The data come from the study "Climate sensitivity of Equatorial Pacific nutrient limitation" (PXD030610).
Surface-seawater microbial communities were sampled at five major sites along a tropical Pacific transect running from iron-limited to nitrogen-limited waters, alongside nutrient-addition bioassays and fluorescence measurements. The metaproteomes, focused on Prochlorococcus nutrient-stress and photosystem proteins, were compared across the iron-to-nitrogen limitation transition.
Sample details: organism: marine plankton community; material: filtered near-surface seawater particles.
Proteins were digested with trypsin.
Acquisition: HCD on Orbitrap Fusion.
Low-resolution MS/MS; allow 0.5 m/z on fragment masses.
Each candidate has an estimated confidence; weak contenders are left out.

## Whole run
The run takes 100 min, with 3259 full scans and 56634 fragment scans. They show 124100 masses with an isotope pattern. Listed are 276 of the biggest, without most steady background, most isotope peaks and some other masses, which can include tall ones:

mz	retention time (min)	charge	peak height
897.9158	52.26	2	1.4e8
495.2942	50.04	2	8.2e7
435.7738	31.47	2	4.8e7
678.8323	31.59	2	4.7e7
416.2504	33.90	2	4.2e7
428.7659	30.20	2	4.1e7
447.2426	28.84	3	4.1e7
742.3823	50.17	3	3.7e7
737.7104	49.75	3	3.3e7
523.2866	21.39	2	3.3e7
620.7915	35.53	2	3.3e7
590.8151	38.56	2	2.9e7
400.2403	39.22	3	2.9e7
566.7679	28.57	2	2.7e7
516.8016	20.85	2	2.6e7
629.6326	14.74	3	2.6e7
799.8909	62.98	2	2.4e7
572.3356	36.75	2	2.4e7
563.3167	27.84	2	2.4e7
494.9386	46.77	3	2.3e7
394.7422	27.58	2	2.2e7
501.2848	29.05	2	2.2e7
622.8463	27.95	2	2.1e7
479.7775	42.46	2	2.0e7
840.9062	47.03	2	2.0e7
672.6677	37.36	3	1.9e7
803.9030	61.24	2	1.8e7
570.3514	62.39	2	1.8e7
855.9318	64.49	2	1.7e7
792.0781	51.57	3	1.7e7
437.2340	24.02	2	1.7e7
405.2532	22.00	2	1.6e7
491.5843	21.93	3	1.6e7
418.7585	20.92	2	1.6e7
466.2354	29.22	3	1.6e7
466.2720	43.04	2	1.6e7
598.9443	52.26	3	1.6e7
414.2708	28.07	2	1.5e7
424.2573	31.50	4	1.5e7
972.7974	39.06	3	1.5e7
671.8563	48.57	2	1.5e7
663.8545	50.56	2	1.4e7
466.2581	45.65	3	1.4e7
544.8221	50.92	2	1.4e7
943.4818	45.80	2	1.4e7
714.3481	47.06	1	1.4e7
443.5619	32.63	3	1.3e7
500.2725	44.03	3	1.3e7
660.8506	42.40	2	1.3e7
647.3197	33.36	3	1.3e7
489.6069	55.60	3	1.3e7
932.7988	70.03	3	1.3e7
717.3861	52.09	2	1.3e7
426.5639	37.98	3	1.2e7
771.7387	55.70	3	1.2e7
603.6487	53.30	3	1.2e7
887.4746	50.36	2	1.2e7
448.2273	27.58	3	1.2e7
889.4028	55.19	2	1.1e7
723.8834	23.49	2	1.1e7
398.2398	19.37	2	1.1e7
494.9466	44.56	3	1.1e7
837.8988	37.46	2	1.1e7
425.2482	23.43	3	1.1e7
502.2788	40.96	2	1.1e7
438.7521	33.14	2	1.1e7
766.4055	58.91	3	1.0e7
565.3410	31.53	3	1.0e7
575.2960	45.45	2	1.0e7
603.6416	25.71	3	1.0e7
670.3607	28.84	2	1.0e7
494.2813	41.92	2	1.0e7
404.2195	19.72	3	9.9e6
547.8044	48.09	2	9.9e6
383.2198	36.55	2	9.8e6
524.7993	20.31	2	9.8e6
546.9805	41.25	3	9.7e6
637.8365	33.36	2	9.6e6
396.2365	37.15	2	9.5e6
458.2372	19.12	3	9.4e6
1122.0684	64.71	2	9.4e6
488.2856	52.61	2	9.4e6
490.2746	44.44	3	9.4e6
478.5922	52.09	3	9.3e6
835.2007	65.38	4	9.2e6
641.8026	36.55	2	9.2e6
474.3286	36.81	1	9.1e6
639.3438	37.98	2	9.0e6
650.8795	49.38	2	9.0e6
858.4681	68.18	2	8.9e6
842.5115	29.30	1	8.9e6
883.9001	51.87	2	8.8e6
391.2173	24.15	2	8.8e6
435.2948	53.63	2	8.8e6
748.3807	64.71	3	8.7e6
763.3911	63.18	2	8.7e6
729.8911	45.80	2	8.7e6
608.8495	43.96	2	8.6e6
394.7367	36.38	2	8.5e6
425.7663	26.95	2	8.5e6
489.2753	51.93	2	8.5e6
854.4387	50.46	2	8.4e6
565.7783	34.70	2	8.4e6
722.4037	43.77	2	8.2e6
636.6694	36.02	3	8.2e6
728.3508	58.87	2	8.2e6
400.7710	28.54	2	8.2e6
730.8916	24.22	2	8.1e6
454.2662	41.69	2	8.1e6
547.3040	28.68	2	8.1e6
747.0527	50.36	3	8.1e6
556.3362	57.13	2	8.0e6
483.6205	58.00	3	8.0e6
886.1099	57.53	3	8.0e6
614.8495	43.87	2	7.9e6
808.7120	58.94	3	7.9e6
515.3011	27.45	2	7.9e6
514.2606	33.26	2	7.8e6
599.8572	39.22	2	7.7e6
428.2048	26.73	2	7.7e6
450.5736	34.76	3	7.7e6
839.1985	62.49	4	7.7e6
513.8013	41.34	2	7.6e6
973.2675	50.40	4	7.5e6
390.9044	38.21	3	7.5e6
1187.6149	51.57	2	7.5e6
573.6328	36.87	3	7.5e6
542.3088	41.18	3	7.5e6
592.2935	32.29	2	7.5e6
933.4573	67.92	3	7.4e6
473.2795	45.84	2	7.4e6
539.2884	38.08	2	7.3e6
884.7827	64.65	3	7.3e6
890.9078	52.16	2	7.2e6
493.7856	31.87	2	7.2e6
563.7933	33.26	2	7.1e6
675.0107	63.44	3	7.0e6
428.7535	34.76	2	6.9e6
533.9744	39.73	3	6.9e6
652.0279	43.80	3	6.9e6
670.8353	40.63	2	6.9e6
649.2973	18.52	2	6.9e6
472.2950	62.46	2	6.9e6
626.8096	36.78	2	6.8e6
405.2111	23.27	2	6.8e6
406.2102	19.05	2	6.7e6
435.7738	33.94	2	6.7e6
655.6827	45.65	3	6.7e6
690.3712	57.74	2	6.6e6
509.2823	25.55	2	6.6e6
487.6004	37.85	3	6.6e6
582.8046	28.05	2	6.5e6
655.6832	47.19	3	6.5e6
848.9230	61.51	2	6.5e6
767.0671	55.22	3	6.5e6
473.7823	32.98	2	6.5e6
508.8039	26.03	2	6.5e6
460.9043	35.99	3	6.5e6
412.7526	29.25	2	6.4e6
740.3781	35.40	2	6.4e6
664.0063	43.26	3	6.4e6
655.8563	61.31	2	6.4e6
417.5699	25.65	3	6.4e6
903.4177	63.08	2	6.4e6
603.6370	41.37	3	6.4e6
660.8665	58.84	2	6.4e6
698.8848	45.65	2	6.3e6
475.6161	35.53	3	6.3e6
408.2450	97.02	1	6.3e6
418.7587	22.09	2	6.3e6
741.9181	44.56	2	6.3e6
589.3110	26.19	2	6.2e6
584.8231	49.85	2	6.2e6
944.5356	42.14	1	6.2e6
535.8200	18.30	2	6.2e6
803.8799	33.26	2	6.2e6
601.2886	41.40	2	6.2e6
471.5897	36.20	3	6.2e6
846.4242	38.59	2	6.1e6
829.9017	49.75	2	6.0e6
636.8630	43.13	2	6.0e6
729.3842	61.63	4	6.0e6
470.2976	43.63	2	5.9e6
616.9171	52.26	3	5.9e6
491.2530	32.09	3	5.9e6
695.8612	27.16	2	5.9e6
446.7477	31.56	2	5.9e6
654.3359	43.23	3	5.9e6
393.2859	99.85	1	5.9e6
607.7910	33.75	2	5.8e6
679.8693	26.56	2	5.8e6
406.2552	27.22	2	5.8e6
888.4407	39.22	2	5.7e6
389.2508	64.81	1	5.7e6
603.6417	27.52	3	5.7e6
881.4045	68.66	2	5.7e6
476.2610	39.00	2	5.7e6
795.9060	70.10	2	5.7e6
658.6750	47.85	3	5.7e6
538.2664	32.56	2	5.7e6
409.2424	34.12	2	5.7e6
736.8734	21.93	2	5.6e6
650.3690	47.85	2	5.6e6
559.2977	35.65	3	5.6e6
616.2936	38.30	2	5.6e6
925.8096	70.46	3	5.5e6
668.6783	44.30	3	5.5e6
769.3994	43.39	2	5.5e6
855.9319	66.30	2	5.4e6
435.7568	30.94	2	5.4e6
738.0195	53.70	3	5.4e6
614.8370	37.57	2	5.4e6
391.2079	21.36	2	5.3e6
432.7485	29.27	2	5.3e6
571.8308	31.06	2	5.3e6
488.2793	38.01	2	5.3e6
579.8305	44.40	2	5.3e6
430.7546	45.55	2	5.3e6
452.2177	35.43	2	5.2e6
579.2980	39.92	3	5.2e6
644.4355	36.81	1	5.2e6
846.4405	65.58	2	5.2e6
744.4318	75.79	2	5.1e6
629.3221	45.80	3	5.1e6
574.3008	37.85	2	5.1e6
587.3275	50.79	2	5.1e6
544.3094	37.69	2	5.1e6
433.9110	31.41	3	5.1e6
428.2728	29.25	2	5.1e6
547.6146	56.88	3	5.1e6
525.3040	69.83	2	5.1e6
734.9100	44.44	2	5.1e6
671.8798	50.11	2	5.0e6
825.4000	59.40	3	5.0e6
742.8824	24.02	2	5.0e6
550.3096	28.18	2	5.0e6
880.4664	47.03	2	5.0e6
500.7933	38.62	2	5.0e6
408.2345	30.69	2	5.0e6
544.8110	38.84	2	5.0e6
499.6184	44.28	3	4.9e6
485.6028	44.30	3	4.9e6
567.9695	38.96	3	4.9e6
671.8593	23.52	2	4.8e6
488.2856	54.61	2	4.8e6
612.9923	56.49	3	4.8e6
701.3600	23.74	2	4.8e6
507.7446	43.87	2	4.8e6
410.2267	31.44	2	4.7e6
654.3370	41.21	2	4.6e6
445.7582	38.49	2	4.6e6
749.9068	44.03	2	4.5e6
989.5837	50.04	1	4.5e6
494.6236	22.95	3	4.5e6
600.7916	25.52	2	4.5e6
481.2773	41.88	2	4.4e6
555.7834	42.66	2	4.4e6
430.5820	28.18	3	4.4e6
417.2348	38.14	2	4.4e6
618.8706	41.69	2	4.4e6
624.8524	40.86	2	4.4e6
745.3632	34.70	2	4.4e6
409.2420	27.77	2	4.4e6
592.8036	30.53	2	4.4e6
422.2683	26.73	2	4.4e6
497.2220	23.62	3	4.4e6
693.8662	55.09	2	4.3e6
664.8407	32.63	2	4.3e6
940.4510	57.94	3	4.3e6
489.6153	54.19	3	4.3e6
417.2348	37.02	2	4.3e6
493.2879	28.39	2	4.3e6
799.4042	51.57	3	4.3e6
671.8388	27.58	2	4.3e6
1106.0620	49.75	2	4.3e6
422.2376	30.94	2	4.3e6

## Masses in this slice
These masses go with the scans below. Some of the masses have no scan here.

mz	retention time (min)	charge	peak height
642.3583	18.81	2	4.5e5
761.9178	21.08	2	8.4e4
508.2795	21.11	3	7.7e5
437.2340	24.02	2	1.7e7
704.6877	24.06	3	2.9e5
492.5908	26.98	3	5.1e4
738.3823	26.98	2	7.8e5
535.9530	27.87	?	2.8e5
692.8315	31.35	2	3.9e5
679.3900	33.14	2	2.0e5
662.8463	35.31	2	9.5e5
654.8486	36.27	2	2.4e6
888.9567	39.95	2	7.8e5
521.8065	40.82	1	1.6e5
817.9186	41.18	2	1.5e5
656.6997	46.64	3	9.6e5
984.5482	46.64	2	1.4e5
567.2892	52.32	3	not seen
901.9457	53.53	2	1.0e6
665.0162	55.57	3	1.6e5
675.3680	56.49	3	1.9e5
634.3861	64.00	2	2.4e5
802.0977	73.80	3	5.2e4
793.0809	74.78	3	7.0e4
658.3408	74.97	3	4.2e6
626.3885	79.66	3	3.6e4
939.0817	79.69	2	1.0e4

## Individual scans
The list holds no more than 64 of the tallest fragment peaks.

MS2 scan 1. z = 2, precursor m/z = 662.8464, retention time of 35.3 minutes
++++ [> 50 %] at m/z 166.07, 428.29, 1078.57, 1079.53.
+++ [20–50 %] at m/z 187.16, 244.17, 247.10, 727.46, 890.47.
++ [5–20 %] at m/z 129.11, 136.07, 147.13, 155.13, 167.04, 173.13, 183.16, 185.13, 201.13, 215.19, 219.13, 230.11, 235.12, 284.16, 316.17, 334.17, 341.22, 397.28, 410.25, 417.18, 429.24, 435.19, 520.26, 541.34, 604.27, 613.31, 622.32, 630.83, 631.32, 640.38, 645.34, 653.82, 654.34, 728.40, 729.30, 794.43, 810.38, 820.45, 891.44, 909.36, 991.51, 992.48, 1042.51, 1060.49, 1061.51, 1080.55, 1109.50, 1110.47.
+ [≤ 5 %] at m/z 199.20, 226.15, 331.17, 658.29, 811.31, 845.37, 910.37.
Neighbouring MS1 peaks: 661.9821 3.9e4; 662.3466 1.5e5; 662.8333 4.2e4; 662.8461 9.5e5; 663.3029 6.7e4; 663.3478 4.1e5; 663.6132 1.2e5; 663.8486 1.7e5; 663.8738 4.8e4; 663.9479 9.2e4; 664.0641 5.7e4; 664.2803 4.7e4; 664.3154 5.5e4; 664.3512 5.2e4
Suggested sequence: VM(+15.99)STYSVIPSPK 99%
Marked peaks: 129.11 = y1-H2O | 136.07 = immonium Y | 147.13 = y1 | 219.13 = a2 | 226.15 = y2-H2O | 230.11 = b2-NH3 | 244.17 = y2 | 247.10 = b2 | 316.17 = b3-H2O | 331.17 = y3 | 334.17 = b3 | 410.25 = y4-H2O | 417.18 = b4-H2O | 428.29 = y4 | 429.24 = y4 isotope | 435.19 = b4 | 541.34 = y5 | 613.31 = y11++ | 622.32 = y6-H2O | 640.38 = y6 | 653.82 = parent-H2O++ | 727.46 = y7 | 728.40 = y7 isotope | 890.47 = y8 | 891.44 = y8 isotope | 991.51 = y9 | 992.48 = y9 isotope | 1060.49 = y10-H2O | 1078.57 = y10 | 1079.53 = y10 isotope

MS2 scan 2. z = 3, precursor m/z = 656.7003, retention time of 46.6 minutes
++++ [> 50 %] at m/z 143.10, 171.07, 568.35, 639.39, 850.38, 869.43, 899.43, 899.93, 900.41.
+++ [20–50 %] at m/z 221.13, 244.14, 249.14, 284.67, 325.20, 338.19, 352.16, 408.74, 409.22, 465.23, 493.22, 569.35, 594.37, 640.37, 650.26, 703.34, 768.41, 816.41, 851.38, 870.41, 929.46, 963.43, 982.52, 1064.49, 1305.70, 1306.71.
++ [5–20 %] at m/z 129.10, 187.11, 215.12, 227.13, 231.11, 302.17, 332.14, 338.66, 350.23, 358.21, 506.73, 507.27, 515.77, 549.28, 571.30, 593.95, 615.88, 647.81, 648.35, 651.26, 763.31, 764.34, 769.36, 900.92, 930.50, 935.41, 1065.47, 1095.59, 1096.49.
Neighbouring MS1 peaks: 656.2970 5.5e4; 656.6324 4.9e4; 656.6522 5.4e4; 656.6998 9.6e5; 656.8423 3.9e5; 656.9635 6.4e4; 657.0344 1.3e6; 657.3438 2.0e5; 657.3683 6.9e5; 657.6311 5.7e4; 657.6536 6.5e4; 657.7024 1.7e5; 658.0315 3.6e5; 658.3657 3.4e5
Suggested sequence: VAPEEHPILLTEAPLNPK 99%
Marked peaks: 129.10 = y1-H2O | 143.10 = a2 | 171.07 = b2 | 227.13 = y2-NH3 | 244.14 = y2 | 284.67 = y5++ | 332.14 = b6++ | 358.21 = y3 | 568.35 = y5 | 569.35 = y5 isotope | 639.39 = y6 | 640.37 = y6 isotope | 768.41 = y7 | 769.36 = y7 isotope | 869.43 = y8 | 870.41 = y8 isotope | 899.43 = y16++ | 935.41 = y17++ | 982.52 = y9 | 1095.59 = y10 | 1305.70 = y12

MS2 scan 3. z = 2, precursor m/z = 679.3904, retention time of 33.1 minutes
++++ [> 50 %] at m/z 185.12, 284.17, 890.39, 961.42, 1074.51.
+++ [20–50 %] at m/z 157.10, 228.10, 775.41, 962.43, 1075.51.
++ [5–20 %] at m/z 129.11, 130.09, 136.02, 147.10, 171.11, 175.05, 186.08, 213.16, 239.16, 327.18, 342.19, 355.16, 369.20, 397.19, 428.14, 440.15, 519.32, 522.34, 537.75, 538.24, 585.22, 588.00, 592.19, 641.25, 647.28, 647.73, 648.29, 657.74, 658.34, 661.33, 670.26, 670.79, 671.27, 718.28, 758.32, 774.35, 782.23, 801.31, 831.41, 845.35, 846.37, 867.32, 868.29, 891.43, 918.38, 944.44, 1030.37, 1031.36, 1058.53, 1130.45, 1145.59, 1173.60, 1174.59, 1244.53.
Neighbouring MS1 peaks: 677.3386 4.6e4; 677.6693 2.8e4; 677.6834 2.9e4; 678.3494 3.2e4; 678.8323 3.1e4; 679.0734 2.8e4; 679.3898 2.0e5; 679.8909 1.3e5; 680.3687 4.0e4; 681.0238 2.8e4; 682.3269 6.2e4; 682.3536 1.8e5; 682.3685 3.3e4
Suggested sequence: IAVLADQQSSVVK 99%
Marked peaks: 129.11 = y1-H2O | 147.10 = y1 | 157.10 = a2 | 185.12 = b2 | 228.10 = y2-H2O | 284.17 = b3 | 327.18 = y3-H2O | 369.20 = a4 | 397.19 = b4 | 519.32 = y5 | 537.75 = y10++ | 647.28 = y6 | 670.26 = parent-H2O++ | 758.32 = y7-NH3 | 775.41 = y7 | 890.39 = y8 | 891.43 = y8 isotope | 944.44 = y9-NH3 | 961.42 = y9 | 962.43 = y9 isotope | 1074.51 = y10 | 1075.51 = y10 isotope | 1173.60 = y11 | 1174.59 = y11 isotope | 1244.53 = y12

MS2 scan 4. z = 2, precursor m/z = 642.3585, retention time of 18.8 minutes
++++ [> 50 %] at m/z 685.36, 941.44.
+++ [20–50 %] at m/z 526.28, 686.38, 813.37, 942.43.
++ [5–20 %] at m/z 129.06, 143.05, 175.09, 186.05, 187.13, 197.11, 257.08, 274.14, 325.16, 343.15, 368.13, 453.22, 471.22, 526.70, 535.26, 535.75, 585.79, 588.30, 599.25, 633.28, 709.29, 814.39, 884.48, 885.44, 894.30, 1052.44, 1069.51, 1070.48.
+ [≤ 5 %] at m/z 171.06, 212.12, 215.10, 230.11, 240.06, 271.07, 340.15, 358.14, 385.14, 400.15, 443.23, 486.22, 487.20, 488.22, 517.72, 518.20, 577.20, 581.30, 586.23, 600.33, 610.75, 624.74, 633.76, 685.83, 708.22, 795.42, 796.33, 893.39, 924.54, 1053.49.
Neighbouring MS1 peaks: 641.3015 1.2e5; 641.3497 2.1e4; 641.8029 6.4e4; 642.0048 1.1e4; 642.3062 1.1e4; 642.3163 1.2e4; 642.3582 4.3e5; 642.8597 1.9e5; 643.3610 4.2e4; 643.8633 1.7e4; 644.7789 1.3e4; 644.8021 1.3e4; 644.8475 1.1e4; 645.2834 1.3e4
Suggested sequence: LTQGAQPTNVVR 99%
Marked peaks: 175.09 = y1 | 187.13 = a2 | 197.11 = b2-H2O | 215.10 = b2 | 257.08 = y2-NH3 | 274.14 = y2 | 325.16 = b3-H2O | 343.15 = b3 | 400.15 = b4 | 443.23 = a5 | 453.22 = b5-H2O | 471.22 = b5 | 487.20 = y4 | 526.28 = y10-H2O++ | 535.26 = y10++ | 581.30 = b6-H2O | 585.79 = y11++ | 588.30 = y5 | 599.25 = b6 | 633.28 = parent-H2O++ | 685.36 = y6 | 795.42 = y7-H2O | 796.33 = y7-NH3 | 813.37 = y7 | 814.39 = y7 isotope | 884.48 = y8 | 885.44 = y8 isotope | 893.39 = b9-H2O | 894.30 = b9-NH3 | 924.54 = y9-NH3 | 941.44 = y9 | 942.43 = y9 isotope | 1052.44 = y10-NH3 | 1053.49 = y10-NH3 isotope | 1069.51 = y10 | 1070.48 = y10 isotope

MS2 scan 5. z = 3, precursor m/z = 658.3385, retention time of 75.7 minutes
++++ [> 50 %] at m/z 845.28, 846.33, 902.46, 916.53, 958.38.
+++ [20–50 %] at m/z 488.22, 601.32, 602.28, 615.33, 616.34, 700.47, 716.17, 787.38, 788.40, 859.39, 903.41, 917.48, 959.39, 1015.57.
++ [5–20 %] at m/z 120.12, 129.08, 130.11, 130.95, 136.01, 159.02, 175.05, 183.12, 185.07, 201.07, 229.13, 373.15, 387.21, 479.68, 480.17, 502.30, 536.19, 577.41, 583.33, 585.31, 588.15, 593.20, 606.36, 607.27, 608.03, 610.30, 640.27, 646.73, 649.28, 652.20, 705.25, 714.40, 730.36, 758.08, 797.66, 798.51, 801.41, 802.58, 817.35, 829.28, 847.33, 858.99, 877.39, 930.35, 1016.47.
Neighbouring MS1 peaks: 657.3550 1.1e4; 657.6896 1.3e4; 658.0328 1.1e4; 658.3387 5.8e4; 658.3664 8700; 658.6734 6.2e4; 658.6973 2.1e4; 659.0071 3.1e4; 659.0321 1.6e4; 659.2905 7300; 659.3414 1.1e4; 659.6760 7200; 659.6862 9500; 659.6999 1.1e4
Suggested sequence: unidentified

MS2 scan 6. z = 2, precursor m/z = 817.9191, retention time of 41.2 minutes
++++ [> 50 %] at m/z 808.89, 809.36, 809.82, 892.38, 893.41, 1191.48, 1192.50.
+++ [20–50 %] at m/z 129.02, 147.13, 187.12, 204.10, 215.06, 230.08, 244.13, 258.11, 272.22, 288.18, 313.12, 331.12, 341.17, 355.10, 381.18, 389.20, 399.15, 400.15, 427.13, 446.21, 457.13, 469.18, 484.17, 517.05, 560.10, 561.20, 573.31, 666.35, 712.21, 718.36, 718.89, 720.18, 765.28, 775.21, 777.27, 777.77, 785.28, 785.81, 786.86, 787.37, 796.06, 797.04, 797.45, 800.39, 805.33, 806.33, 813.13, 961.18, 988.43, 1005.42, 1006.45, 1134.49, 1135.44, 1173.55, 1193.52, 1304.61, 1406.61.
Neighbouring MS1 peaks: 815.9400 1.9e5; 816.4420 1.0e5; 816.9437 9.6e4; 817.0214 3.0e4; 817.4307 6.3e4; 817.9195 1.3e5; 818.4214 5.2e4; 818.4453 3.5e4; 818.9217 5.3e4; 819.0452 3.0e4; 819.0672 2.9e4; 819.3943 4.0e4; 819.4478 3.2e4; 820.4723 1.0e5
Suggested sequence: no confident match

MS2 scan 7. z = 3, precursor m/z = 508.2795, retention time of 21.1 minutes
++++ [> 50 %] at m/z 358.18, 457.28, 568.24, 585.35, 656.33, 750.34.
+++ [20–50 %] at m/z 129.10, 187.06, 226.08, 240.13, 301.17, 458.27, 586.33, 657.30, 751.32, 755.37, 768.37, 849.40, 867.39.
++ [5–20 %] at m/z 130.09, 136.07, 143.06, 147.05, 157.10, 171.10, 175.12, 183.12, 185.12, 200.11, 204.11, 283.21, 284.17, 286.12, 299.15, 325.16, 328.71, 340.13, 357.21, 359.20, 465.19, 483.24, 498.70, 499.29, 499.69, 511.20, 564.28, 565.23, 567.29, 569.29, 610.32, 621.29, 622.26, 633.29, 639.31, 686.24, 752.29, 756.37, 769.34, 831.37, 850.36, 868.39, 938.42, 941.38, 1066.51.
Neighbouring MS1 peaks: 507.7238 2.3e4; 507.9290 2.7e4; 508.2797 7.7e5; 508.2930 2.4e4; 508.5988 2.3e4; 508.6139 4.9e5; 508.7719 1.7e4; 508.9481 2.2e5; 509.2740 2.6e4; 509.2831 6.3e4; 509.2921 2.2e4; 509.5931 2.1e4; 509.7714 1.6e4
Suggested sequence: EKPQVGEVAQVGPGK 99%
Marked peaks: 129.10 = y1-H2O | 147.05 = y1 | 187.06 = y2-NH3 | 204.11 = y2 | 240.13 = b2-H2O | 284.17 = y3-NH3 | 301.17 = y3 | 328.71 = y7++ | 340.13 = y4-H2O | 358.18 = y4 | 359.20 = y4 isotope | 457.28 = y5 | 458.27 = y5 isotope | 465.19 = b4-H2O or y14+++ | 483.24 = b4 | 564.28 = b5-H2O | 567.29 = y6-H2O | 568.24 = y6-NH3 | 569.29 = y6-NH3 isotope | 585.35 = y6 | 586.33 = y6 isotope | 621.29 = b6-H2O | 633.29 = y13++ | 639.31 = b6 | 656.33 = y7 | 657.30 = y7 isotope | 750.34 = b7-H2O | 751.32 = b7-H2O isotope | 755.37 = y8 | 756.37 = y8 isotope | 768.37 = b7 | 769.34 = b7 isotope | 849.40 = b8-H2O | 850.36 = b8-H2O isotope | 867.39 = b8 | 868.39 = b8 isotope | 938.42 = b9 | 1066.51 = b10

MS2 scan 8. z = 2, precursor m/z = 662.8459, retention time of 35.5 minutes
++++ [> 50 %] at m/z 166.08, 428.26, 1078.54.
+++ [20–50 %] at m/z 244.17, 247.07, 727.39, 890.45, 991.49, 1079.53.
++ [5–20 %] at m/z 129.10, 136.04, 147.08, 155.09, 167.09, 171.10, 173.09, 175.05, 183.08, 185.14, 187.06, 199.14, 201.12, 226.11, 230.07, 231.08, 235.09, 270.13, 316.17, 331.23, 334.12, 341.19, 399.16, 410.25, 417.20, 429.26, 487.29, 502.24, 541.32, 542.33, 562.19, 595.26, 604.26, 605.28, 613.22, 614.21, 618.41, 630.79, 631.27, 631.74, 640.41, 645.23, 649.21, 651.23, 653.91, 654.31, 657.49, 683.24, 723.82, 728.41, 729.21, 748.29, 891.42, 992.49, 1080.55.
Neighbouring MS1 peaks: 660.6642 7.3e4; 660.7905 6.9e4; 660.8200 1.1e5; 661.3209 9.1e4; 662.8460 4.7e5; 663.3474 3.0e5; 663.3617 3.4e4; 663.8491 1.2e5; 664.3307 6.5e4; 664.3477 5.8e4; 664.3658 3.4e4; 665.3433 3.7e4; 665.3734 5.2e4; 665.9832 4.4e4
The same precursor as scan 1 and at about the same time. Shared peaks include that scan's y4, y5, y6, y7, y8, y9, y10 and y11++.
Suggested sequence: VM(+15.99)STYSVIPSPK 99%
Marked peaks: 129.10 = y1-H2O | 136.04 = immonium Y | 147.08 = y1 | 226.11 = y2-H2O | 230.07 = b2-NH3 | 244.17 = y2 | 247.07 = b2 | 316.17 = b3-H2O | 331.23 = y3 | 334.12 = b3 | 410.25 = y4-H2O | 417.20 = b4-H2O | 428.26 = y4 | 429.26 = y4 isotope | 487.29 = y9-H2O++ | 541.32 = y5 | 604.26 = y11-H2O++ | 613.22 = y11++ | 640.41 = y6 | 653.91 = parent-H2O++ | 727.39 = y7 | 728.41 = y7 isotope | 890.45 = y8 | 891.42 = y8 isotope | 991.49 = y9 | 992.49 = y9 isotope | 1078.54 = y10 | 1079.53 = y10 isotope

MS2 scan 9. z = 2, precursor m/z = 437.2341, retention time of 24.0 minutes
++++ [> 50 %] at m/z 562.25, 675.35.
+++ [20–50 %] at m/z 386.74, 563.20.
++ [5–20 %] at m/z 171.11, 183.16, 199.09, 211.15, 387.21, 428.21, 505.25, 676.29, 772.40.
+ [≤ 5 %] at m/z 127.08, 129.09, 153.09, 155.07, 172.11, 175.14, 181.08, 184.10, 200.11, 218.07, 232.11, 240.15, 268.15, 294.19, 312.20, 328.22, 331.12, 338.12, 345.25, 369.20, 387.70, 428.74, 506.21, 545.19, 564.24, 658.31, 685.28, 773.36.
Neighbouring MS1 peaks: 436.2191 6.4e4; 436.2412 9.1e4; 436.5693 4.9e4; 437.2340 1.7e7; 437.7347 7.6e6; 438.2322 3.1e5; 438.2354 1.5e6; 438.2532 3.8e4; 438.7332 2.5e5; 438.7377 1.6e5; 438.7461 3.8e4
Suggested sequence: TPLYSHR 75%
Marked peaks: 171.11 = a2 | 175.14 = y1 | 181.08 = b2-H2O | 199.09 = b2 | 338.12 = y5++ | 386.74 = y6++ | 428.21 = parent-H2O++ | 562.25 = y4 | 563.20 = y4 isotope | 675.35 = y5 | 676.29 = y5 isotope | 772.40 = y6 | 773.36 = y6 isotope

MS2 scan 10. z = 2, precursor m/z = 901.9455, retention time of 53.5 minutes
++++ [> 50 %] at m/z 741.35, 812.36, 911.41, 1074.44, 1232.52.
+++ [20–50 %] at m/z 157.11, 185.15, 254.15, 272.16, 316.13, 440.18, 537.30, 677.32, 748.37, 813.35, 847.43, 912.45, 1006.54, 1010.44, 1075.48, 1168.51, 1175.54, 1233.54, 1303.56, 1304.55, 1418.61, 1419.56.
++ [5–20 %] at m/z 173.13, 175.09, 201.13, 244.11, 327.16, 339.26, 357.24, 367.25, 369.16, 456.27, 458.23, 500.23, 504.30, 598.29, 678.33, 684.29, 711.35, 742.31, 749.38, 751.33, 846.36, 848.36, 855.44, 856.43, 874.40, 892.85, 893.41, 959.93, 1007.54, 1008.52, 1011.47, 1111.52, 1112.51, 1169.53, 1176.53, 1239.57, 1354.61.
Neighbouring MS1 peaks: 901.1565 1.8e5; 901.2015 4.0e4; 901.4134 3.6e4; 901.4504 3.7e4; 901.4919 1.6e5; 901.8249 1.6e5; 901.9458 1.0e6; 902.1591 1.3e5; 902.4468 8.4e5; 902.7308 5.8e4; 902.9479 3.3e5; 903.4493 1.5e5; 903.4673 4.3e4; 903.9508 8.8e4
Suggested sequence: ALSIDAGTYVAGFSNM(+15.99)R(+14.02) 55%
Marked peaks: 157.11 = a2 | 185.15 = b2 | 244.11 = a3 | 254.15 = b3-H2O | 272.16 = b3 | 357.24 = a4 | 367.25 = b4-H2O | 456.27 = y8++ | 500.23 = b5 | 537.30 = y4 | 684.29 = y5 | 711.35 = b8-H2O | 741.35 = y6 | 742.31 = y6 isotope | 812.36 = y7 | 813.35 = y7 isotope | 874.40 = b9-H2O | 892.85 = parent-H2O++ | 911.41 = y8 | 912.45 = y8 isotope | 1074.44 = y9 | 1075.48 = y9 isotope | 1175.54 = y10 | 1176.53 = y10 isotope | 1232.52 = y11 | 1233.54 = y11 isotope | 1303.56 = y12 | 1304.55 = y12 isotope | 1418.61 = y13 | 1419.56 = y13 isotope

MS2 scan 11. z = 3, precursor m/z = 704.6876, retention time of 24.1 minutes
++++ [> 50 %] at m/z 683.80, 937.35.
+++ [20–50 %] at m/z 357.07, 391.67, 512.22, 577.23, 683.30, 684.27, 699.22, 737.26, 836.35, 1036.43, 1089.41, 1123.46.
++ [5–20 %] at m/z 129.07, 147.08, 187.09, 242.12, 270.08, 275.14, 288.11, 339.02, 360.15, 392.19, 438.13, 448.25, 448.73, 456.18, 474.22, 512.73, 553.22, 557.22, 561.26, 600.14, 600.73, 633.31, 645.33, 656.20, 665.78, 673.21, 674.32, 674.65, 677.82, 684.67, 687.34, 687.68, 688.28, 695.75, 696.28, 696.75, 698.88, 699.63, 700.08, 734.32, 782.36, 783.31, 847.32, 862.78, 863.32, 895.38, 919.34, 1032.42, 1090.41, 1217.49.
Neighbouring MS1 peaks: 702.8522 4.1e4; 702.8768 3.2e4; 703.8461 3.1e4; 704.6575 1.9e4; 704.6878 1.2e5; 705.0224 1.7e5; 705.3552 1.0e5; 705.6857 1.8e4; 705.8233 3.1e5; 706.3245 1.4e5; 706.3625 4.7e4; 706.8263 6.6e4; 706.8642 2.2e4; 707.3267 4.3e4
Suggested sequence: M(+15.99)RELVHIQGGQC(+57.02)GNQIGAK 60%; alternatively M(+15.99)REIVHIQGGQC(+57.02)GNQIGAK 40%
Marked peaks (first sequence): 129.07 = y1-H2O | 147.08 = y1 | 275.14 = y3 | 391.67 = b6++ | 448.25 = b7++ | 512.22 = b8++ | 633.31 = b11++ | 645.33 = b5 | 665.78 = y13++ | 687.34 = y7 | 698.88 = parent-H2O+++ | 734.32 = y14++ | 782.36 = b6 | 783.31 = b6 isotope | 847.32 = y8 | 862.78 = b15++ | 895.38 = b7 | 919.34 = b16++ | 1032.42 = y10 | 1089.41 = y11 | 1090.41 = y11 isotope | 1217.49 = y12

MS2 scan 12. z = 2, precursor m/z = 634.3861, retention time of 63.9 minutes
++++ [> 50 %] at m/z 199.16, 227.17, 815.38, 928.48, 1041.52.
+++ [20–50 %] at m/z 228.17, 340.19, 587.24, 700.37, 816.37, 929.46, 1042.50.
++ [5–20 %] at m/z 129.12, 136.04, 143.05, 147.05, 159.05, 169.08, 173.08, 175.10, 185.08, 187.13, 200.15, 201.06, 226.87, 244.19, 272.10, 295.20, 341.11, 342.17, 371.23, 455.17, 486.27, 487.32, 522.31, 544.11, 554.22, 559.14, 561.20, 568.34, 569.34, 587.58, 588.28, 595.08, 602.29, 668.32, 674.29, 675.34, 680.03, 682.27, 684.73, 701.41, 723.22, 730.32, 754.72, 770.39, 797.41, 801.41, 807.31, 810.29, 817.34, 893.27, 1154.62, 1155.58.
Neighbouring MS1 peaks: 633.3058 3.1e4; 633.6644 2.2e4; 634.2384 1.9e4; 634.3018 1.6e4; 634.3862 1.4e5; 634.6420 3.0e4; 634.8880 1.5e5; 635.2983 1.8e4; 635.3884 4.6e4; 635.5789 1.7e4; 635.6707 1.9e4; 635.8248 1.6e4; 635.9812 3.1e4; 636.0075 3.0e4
Suggested sequence: ILILDITDVPR 99%
Marked peaks: 175.10 = y1 | 199.16 = a2 | 227.17 = b2 | 272.10 = y2 | 340.19 = b3 | 371.23 = y3 | 486.27 = y4 | 568.34 = b5 | 587.24 = y5 | 682.27 = y6-H2O | 700.37 = y6 | 701.41 = y6 isotope | 797.41 = y7-H2O | 815.38 = y7 | 816.37 = y7 isotope | 928.48 = y8 | 929.46 = y8 isotope | 1041.52 = y9 | 1042.50 = y9 isotope | 1154.62 = y10

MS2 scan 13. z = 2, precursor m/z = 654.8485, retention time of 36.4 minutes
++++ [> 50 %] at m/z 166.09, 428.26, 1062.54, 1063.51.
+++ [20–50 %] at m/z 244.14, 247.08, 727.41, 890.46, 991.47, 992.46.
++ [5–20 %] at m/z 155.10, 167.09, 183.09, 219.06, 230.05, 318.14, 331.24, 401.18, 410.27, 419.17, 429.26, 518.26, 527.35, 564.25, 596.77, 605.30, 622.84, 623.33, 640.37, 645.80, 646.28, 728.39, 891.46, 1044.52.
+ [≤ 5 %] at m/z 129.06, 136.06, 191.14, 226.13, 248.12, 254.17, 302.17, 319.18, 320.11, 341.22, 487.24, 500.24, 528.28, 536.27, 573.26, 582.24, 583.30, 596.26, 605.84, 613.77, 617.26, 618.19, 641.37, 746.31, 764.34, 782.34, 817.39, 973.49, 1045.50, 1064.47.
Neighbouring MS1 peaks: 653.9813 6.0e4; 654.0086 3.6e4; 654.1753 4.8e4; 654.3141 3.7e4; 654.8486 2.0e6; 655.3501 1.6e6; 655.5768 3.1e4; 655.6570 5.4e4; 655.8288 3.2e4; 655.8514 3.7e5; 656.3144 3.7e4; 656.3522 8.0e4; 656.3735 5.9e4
Compared with scan 8, the neutral mass is about 15.99 Da lighter. The peaks in common include that scan's y2, y3, y4, y6, y7, y8 and y9. Shifted by that mass, divided by the ion's charge: that scan's b3 to 318.14, y11++ to 605.30.
Suggested sequence: VMSTYSVIPSPK 85%; alternatively VMSTYSIVPSPK 10%
Marked peaks (first sequence): 129.06 = y1-H2O | 136.06 = immonium Y | 226.13 = y2-H2O | 244.14 = y2 | 318.14 = b3 | 331.24 = y3 | 401.18 = b4-H2O | 410.27 = y4-H2O | 419.17 = b4 | 428.26 = y4 | 429.26 = y4 isotope | 564.25 = b5-H2O | 582.24 = b5 | 605.30 = y11++ | 623.33 = y6-NH3 | 640.37 = y6 | 645.80 = parent-H2O++ | 727.41 = y7 | 728.39 = y7 isotope | 890.46 = y8 | 891.46 = y8 isotope | 973.49 = y9-H2O | 991.47 = y9 | 992.46 = y9 isotope

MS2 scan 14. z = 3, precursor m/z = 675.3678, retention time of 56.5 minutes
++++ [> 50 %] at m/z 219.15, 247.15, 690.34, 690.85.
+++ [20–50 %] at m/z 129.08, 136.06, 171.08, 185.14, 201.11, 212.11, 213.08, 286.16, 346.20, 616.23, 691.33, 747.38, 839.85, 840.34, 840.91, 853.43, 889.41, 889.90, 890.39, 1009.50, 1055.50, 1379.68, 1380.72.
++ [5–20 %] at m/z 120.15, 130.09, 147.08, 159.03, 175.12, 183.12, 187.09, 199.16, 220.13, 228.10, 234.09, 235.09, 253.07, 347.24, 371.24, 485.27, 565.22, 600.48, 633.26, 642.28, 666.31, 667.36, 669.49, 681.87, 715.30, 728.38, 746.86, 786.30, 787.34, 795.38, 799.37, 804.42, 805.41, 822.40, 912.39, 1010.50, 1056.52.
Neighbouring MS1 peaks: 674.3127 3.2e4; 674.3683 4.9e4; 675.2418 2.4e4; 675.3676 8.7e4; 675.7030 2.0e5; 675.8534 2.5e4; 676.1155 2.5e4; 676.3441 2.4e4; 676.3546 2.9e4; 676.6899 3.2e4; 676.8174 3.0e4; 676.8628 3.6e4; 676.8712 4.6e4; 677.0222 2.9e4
Suggested sequence: VFVADLPNLSDGQLAHISK 99%
Marked peaks: 120.15 = immonium F | 129.08 = y1-H2O | 147.08 = y1 | 219.15 = a2 | 234.09 = y2 | 247.15 = b2 | 346.20 = b3 | 642.28 = y12++ or y18+++ | 669.49 = parent-H2O+++ | 690.34 = y13++ | 747.38 = y14++ | 795.38 = y15-H2O++ | 804.42 = y15++ | 840.34 = y16++ | 853.43 = y8 | 889.90 = y17++ | 1055.50 = y10 | 1379.68 = y13 | 1380.72 = y13 isotope

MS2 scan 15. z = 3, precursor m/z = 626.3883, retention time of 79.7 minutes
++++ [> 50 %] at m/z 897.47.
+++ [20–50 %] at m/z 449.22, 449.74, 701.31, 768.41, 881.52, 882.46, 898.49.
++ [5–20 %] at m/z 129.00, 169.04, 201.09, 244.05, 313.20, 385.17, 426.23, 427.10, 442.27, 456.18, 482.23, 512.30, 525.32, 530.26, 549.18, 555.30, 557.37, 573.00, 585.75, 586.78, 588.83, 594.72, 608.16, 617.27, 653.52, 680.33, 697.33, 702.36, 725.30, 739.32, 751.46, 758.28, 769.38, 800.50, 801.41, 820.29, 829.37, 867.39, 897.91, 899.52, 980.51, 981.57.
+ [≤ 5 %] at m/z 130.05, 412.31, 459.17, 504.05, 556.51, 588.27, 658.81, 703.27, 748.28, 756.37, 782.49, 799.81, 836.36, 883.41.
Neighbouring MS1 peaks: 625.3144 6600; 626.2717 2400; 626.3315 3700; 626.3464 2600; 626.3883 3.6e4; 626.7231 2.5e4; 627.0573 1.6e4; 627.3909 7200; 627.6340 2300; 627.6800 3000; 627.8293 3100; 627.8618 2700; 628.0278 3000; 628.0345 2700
Suggested sequence: KIALVQDLVPVLEQIAK 99%
Marked peaks: 129.00 = y1-H2O | 201.09 = y2-NH3 | 426.23 = b4 | 442.27 = y4-NH3 | 449.22 = y8++ | 459.17 = y4 | 525.32 = b5 | 555.30 = y10++ | 588.27 = y5 | 588.83 = b11++ | 653.52 = b6 | 701.31 = y6 | 702.36 = y6 isotope | 768.41 = b7 | 769.38 = b7 isotope | 800.50 = y7 | 801.41 = y7 isotope | 881.52 = b8 | 897.47 = y8 | 980.51 = b9

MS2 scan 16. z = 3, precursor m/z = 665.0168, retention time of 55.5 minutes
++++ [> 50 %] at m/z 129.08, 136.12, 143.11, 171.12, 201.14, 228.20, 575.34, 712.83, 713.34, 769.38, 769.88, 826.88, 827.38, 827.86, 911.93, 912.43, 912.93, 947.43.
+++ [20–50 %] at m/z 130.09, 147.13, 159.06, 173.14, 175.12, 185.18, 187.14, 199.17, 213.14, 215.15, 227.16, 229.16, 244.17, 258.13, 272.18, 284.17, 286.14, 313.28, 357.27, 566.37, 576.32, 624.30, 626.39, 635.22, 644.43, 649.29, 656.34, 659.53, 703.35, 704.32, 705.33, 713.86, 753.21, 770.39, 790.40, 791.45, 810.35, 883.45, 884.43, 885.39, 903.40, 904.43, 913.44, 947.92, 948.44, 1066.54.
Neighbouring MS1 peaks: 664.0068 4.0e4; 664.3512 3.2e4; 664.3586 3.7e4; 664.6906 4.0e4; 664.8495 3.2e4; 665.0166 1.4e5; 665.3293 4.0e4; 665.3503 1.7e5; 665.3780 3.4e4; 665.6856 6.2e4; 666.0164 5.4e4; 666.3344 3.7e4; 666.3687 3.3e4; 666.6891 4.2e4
Suggested sequence: VAGLDLGADDYLSKPFSPK 99%
Marked peaks: 129.08 = y1-H2O | 136.12 = immonium Y | 143.11 = a2 | 147.13 = y1 | 171.12 = b2 | 227.16 = y2-NH3 | 228.20 = b3 | 244.17 = y2 | 575.34 = y5 | 576.32 = y5 isotope | 626.39 = b7 | 649.29 = y11++ | 703.35 = y6 | 704.32 = y13-NH3++ or y13-H2O++ | 712.83 = y13++ | 769.38 = y14++ | 790.40 = y7 | 826.88 = y15++ | 883.45 = y16++ | 903.40 = y8 | 904.43 = y8 isotope | 911.93 = y17++ | 947.43 = y18++ | 1066.54 = y9

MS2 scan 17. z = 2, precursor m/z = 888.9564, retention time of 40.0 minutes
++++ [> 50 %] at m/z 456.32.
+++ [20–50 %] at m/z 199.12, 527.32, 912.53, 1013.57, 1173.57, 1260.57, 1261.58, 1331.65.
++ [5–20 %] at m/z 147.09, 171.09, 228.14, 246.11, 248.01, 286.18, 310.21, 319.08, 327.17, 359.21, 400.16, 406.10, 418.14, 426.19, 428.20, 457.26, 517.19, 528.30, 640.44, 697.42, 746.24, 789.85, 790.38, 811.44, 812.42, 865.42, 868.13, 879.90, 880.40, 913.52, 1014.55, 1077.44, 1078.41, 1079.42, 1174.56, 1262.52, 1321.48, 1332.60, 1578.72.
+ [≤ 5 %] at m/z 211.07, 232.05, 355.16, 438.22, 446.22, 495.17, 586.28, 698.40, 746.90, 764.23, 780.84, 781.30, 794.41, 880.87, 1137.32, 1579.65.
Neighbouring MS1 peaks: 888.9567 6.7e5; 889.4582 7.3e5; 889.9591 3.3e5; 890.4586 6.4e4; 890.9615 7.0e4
Suggested sequence: VVSC(+57.02)ASC(+57.02)TTNGLAPIVK 99%
Marked peaks: 147.09 = y1 | 171.09 = a2 | 199.12 = b2 | 228.14 = y2-H2O | 246.11 = y2 | 286.18 = b3 | 359.21 = y3 | 418.14 = a4 | 428.20 = b4-H2O | 438.22 = y4-H2O | 446.22 = b4 | 456.32 = y4 | 457.26 = y4 isotope | 517.19 = b5 | 527.32 = y5 | 528.30 = y5 isotope | 586.28 = b6-H2O | 640.44 = y6 | 697.42 = y7 | 698.40 = y7 isotope | 746.24 = b7-H2O | 764.23 = b7 | 780.84 = y15-H2O++ | 790.38 = y15++ | 794.41 = y8-NH3 | 811.44 = y8 | 812.42 = y8 isotope | 865.42 = b8 | 879.90 = parent-H2O++ | 912.53 = y9 | 913.52 = y9 isotope | 1013.57 = y10 | 1014.55 = y10 isotope | 1137.32 = b11 | 1173.57 = y11 | 1174.56 = y11 isotope | 1260.57 = y12 | 1261.58 = y12 isotope | 1321.48 = b13 | 1331.65 = y13 | 1332.60 = y13 isotope | 1578.72 = y15 | 1579.65 = y15 isotope

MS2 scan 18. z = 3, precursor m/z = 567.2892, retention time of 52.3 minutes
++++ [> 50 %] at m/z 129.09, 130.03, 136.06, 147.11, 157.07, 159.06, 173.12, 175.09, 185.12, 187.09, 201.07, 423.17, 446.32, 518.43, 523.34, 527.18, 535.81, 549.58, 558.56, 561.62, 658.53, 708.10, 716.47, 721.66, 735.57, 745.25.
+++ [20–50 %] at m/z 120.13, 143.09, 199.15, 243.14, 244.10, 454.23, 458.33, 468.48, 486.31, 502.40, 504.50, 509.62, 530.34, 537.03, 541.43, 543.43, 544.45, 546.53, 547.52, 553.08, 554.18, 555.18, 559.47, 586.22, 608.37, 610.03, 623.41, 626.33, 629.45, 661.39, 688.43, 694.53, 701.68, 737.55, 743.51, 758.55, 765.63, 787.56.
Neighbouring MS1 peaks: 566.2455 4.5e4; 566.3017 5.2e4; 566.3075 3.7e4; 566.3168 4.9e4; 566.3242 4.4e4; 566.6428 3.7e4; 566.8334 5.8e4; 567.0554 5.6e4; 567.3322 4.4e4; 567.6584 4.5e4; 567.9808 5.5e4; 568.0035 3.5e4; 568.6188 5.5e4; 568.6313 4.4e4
Suggested sequence: RSTICM(+15.99)SLQQSSKSK 65%
Marked peaks: 129.09 = a1 or y1-H2O | 147.11 = y1 | 244.10 = b2 | 458.33 = b4 | 626.33 = b11++ | 708.10 = b6

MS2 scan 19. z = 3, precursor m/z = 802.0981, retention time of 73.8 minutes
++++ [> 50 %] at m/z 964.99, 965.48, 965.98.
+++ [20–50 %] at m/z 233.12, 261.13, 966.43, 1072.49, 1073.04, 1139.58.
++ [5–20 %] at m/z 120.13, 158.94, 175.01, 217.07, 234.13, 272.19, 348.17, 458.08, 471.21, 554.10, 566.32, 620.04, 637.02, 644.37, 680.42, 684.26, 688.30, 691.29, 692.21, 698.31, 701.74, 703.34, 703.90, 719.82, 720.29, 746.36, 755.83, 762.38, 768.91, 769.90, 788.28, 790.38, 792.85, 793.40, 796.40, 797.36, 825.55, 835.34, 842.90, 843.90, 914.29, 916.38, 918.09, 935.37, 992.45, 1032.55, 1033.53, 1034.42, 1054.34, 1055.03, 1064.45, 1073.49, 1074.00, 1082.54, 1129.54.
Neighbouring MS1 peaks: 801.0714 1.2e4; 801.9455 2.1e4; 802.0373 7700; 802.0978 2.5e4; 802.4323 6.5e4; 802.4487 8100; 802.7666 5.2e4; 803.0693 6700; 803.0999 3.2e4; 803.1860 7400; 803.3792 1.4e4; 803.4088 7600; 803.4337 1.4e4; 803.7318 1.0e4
Suggested sequence: FLSQPFFVAEVFTGSPGKYVAL 99%
Marked peaks: 120.13 = immonium F | 233.12 = a2 | 261.13 = b2 | 348.17 = b3 | 620.04 = y12++ | 684.26 = y13++ | 703.34 = b6-NH3 | 719.82 = y14++ | 720.29 = b6 | 769.90 = y15++ | 796.40 = parent-H2O+++ | 842.90 = y16++ | 916.38 = y17++ | 965.48 = y18++ | 992.45 = y10 | 1073.04 = y20++ | 1129.54 = y21++ | 1139.58 = y11

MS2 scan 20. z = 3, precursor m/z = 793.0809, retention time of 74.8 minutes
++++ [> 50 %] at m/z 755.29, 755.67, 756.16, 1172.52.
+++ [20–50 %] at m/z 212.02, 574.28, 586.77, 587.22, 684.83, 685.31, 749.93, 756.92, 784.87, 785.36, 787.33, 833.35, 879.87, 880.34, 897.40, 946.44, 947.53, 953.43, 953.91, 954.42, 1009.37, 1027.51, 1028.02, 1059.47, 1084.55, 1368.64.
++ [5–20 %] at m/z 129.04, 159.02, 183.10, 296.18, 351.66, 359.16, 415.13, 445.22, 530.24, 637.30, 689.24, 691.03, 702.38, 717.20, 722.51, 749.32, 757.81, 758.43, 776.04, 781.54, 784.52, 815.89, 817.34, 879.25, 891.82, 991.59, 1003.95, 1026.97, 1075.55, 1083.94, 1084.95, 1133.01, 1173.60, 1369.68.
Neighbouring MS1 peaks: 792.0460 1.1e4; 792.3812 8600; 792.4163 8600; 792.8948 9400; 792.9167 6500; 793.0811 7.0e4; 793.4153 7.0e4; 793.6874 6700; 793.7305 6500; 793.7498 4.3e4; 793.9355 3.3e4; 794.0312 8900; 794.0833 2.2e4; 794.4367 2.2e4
Suggested sequence: IPNFFENFPVILEDKEGNVR 99%
Marked peaks: 183.10 = a2 | 351.66 = y6++ | 445.22 = y4 | 530.24 = y9++ | 574.28 = y5 | 586.77 = y10++ | 684.83 = y12++ | 702.38 = y6 | 755.67 = y19+++ | 758.43 = y13++ | 787.33 = parent-H2O+++ | 815.89 = y14++ | 817.34 = y7 | 880.34 = y15++ | 946.44 = y8 | 947.53 = y8 isotope | 953.91 = y16++ | 1009.37 = b8 | 1027.51 = y17++ | 1059.47 = y9 | 1083.94 = y18++ | 1133.01 = y19++ | 1172.52 = y10 | 1173.60 = y10 isotope | 1368.64 = y12 | 1369.68 = y12 isotope

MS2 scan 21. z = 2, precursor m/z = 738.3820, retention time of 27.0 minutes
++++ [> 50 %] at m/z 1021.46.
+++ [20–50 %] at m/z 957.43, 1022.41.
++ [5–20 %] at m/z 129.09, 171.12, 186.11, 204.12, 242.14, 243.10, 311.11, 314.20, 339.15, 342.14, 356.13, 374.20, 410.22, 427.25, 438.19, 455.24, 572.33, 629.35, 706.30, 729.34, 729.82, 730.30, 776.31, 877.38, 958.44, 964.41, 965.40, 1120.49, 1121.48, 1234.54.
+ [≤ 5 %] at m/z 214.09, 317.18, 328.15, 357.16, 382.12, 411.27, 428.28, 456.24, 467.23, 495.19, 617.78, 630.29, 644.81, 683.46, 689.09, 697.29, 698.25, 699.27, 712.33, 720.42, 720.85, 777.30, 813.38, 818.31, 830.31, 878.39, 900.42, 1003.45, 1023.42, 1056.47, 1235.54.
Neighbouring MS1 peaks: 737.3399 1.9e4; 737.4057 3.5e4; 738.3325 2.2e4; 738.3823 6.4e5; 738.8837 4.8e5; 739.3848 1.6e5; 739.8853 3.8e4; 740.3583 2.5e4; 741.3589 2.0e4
Suggested sequence: IGANVGSTM(+15.99)GPTGLGK 99%
Marked peaks: 129.09 = y1-H2O | 171.12 = b2 | 186.11 = y2-H2O | 204.12 = y2 | 214.09 = a3 | 242.14 = b3 | 317.18 = y3 | 328.15 = a4 | 339.15 = b4-NH3 | 356.13 = b4 | 374.20 = y4 | 427.25 = a5 | 438.19 = b5-NH3 | 455.24 = b5 | 456.24 = b5 isotope | 495.19 = b6-NH3 | 572.33 = y6 | 617.78 = y13++ | 629.35 = y7 | 630.29 = y7 isotope | 729.34 = parent-H2O++ | 776.31 = y8 | 777.30 = y8 isotope | 830.31 = b9-NH3 | 877.38 = y9 | 878.39 = y9 isotope | 964.41 = y10 | 965.40 = y10 isotope | 1003.45 = y11-H2O | 1021.46 = y11 | 1022.41 = y11 isotope | 1120.49 = y12 | 1121.48 = y12 isotope | 1234.54 = y13 | 1235.54 = y13 isotope

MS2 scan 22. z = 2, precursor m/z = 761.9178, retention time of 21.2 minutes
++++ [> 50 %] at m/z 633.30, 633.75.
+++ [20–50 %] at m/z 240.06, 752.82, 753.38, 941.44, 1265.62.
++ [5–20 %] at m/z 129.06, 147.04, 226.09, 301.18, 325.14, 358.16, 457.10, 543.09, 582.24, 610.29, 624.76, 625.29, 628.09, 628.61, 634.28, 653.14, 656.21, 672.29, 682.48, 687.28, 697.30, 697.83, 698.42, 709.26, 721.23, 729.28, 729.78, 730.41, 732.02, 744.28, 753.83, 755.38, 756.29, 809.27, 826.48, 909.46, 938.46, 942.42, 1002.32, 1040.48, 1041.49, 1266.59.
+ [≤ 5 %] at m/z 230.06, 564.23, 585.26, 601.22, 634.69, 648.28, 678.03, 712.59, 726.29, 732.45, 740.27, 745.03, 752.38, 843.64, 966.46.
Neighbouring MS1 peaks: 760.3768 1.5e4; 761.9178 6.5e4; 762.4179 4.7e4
The same neutral mass as scan 7, at another charge and at about the same time. Recurring here: that scan's y1, y3, y4, y5, y6, y7, y8 and y13++.
Suggested sequence: EKPQVGEVAQVGPGK 99%
Marked peaks: 129.06 = y1-H2O | 147.04 = y1 | 230.06 = a2 | 240.06 = b2-H2O | 301.18 = y3 | 358.16 = y4 | 457.10 = y5 | 564.23 = b5-H2O | 582.24 = b5 | 585.26 = y6 | 633.30 = y13++ | 656.21 = y7 | 697.30 = y14++ | 752.82 = parent-H2O++ | 755.38 = y8 | 938.46 = b9 | 941.44 = y10 | 942.42 = y10 isotope | 1040.48 = y11 | 1265.62 = y13 | 1266.59 = y13 isotope

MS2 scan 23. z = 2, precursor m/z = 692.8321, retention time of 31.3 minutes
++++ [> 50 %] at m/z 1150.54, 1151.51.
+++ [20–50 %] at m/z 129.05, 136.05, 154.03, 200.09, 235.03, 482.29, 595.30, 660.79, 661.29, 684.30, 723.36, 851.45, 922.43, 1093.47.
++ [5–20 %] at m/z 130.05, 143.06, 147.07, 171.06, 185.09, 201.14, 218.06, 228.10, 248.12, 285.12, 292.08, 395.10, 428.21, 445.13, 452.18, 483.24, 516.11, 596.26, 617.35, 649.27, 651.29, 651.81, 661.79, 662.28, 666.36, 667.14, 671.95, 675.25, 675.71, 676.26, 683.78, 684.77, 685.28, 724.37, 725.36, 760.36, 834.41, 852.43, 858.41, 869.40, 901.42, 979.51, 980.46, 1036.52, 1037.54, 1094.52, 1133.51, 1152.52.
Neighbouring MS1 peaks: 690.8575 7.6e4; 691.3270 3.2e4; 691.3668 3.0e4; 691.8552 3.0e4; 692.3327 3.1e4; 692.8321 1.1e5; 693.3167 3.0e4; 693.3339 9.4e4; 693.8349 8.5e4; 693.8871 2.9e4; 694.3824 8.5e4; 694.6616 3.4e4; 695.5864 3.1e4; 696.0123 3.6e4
Suggested sequence: SM(+15.99)GGGGAQGALSFTK 99%
Marked peaks: 129.05 = y1-H2O | 147.07 = y1 | 235.03 = b2 | 248.12 = y2 | 292.08 = b3 | 395.10 = y3 | 445.13 = b6-H2O | 482.29 = y4 | 483.24 = y4 isotope | 516.11 = b7-H2O | 595.30 = y5 | 596.26 = y5 isotope | 649.27 = y6-NH3 or y14++ | 666.36 = y6 | 683.78 = parent-H2O++ | 723.36 = y7 | 724.37 = y7 isotope | 834.41 = y8-NH3 | 851.45 = y8 | 852.43 = y8 isotope | 922.43 = y9 | 979.51 = y10 | 980.46 = y10 isotope | 1036.52 = y11 | 1037.54 = y11 isotope | 1093.47 = y12 | 1094.52 = y12 isotope | 1133.51 = y13-NH3 | 1150.54 = y13 | 1151.51 = y13 isotope

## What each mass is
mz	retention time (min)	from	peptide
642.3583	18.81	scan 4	LTQGAQPTNVVR
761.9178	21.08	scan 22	EKPQVGEVAQVGPGK
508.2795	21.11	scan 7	EKPQVGEVAQVGPGK
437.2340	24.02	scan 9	TPLYSHR (uncertain)
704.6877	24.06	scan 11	M(+15.99)RELVHIQGGQC(+57.02)GNQIGAK (I or L uncertain)
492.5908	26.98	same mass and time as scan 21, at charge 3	IGANVGSTM(+15.99)GPTGLGK
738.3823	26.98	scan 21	IGANVGSTM(+15.99)GPTGLGK
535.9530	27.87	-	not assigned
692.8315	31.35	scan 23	SM(+15.99)GGGGAQGALSFTK
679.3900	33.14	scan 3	IAVLADQQSSVVK
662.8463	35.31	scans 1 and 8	VM(+15.99)STYSVIPSPK
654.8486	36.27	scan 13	VMSTYSVIPSPK
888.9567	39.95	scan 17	VVSC(+57.02)ASC(+57.02)TTNGLAPIVK
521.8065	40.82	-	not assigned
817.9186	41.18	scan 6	not assigned
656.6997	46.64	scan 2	VAPEEHPILLTEAPLNPK
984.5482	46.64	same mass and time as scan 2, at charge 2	VAPEEHPILLTEAPLNPK
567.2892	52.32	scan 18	RSTICM(+15.99)SLQQSSKSK (uncertain)
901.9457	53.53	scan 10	ALSIDAGTYVAGFSNM(+15.99)R(+14.02) (uncertain)
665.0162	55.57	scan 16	VAGLDLGADDYLSKPFSPK
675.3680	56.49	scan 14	VFVADLPNLSDGQLAHISK
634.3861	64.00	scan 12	ILILDITDVPR
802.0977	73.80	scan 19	FLSQPFFVAEVFTGSPGKYVAL
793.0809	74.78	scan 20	IPNFFENFPVILEDKEGNVR
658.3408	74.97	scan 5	not assigned
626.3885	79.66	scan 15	KIALVQDLVPVLEQIAK
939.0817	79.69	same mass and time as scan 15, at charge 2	KIALVQDLVPVLEQIAK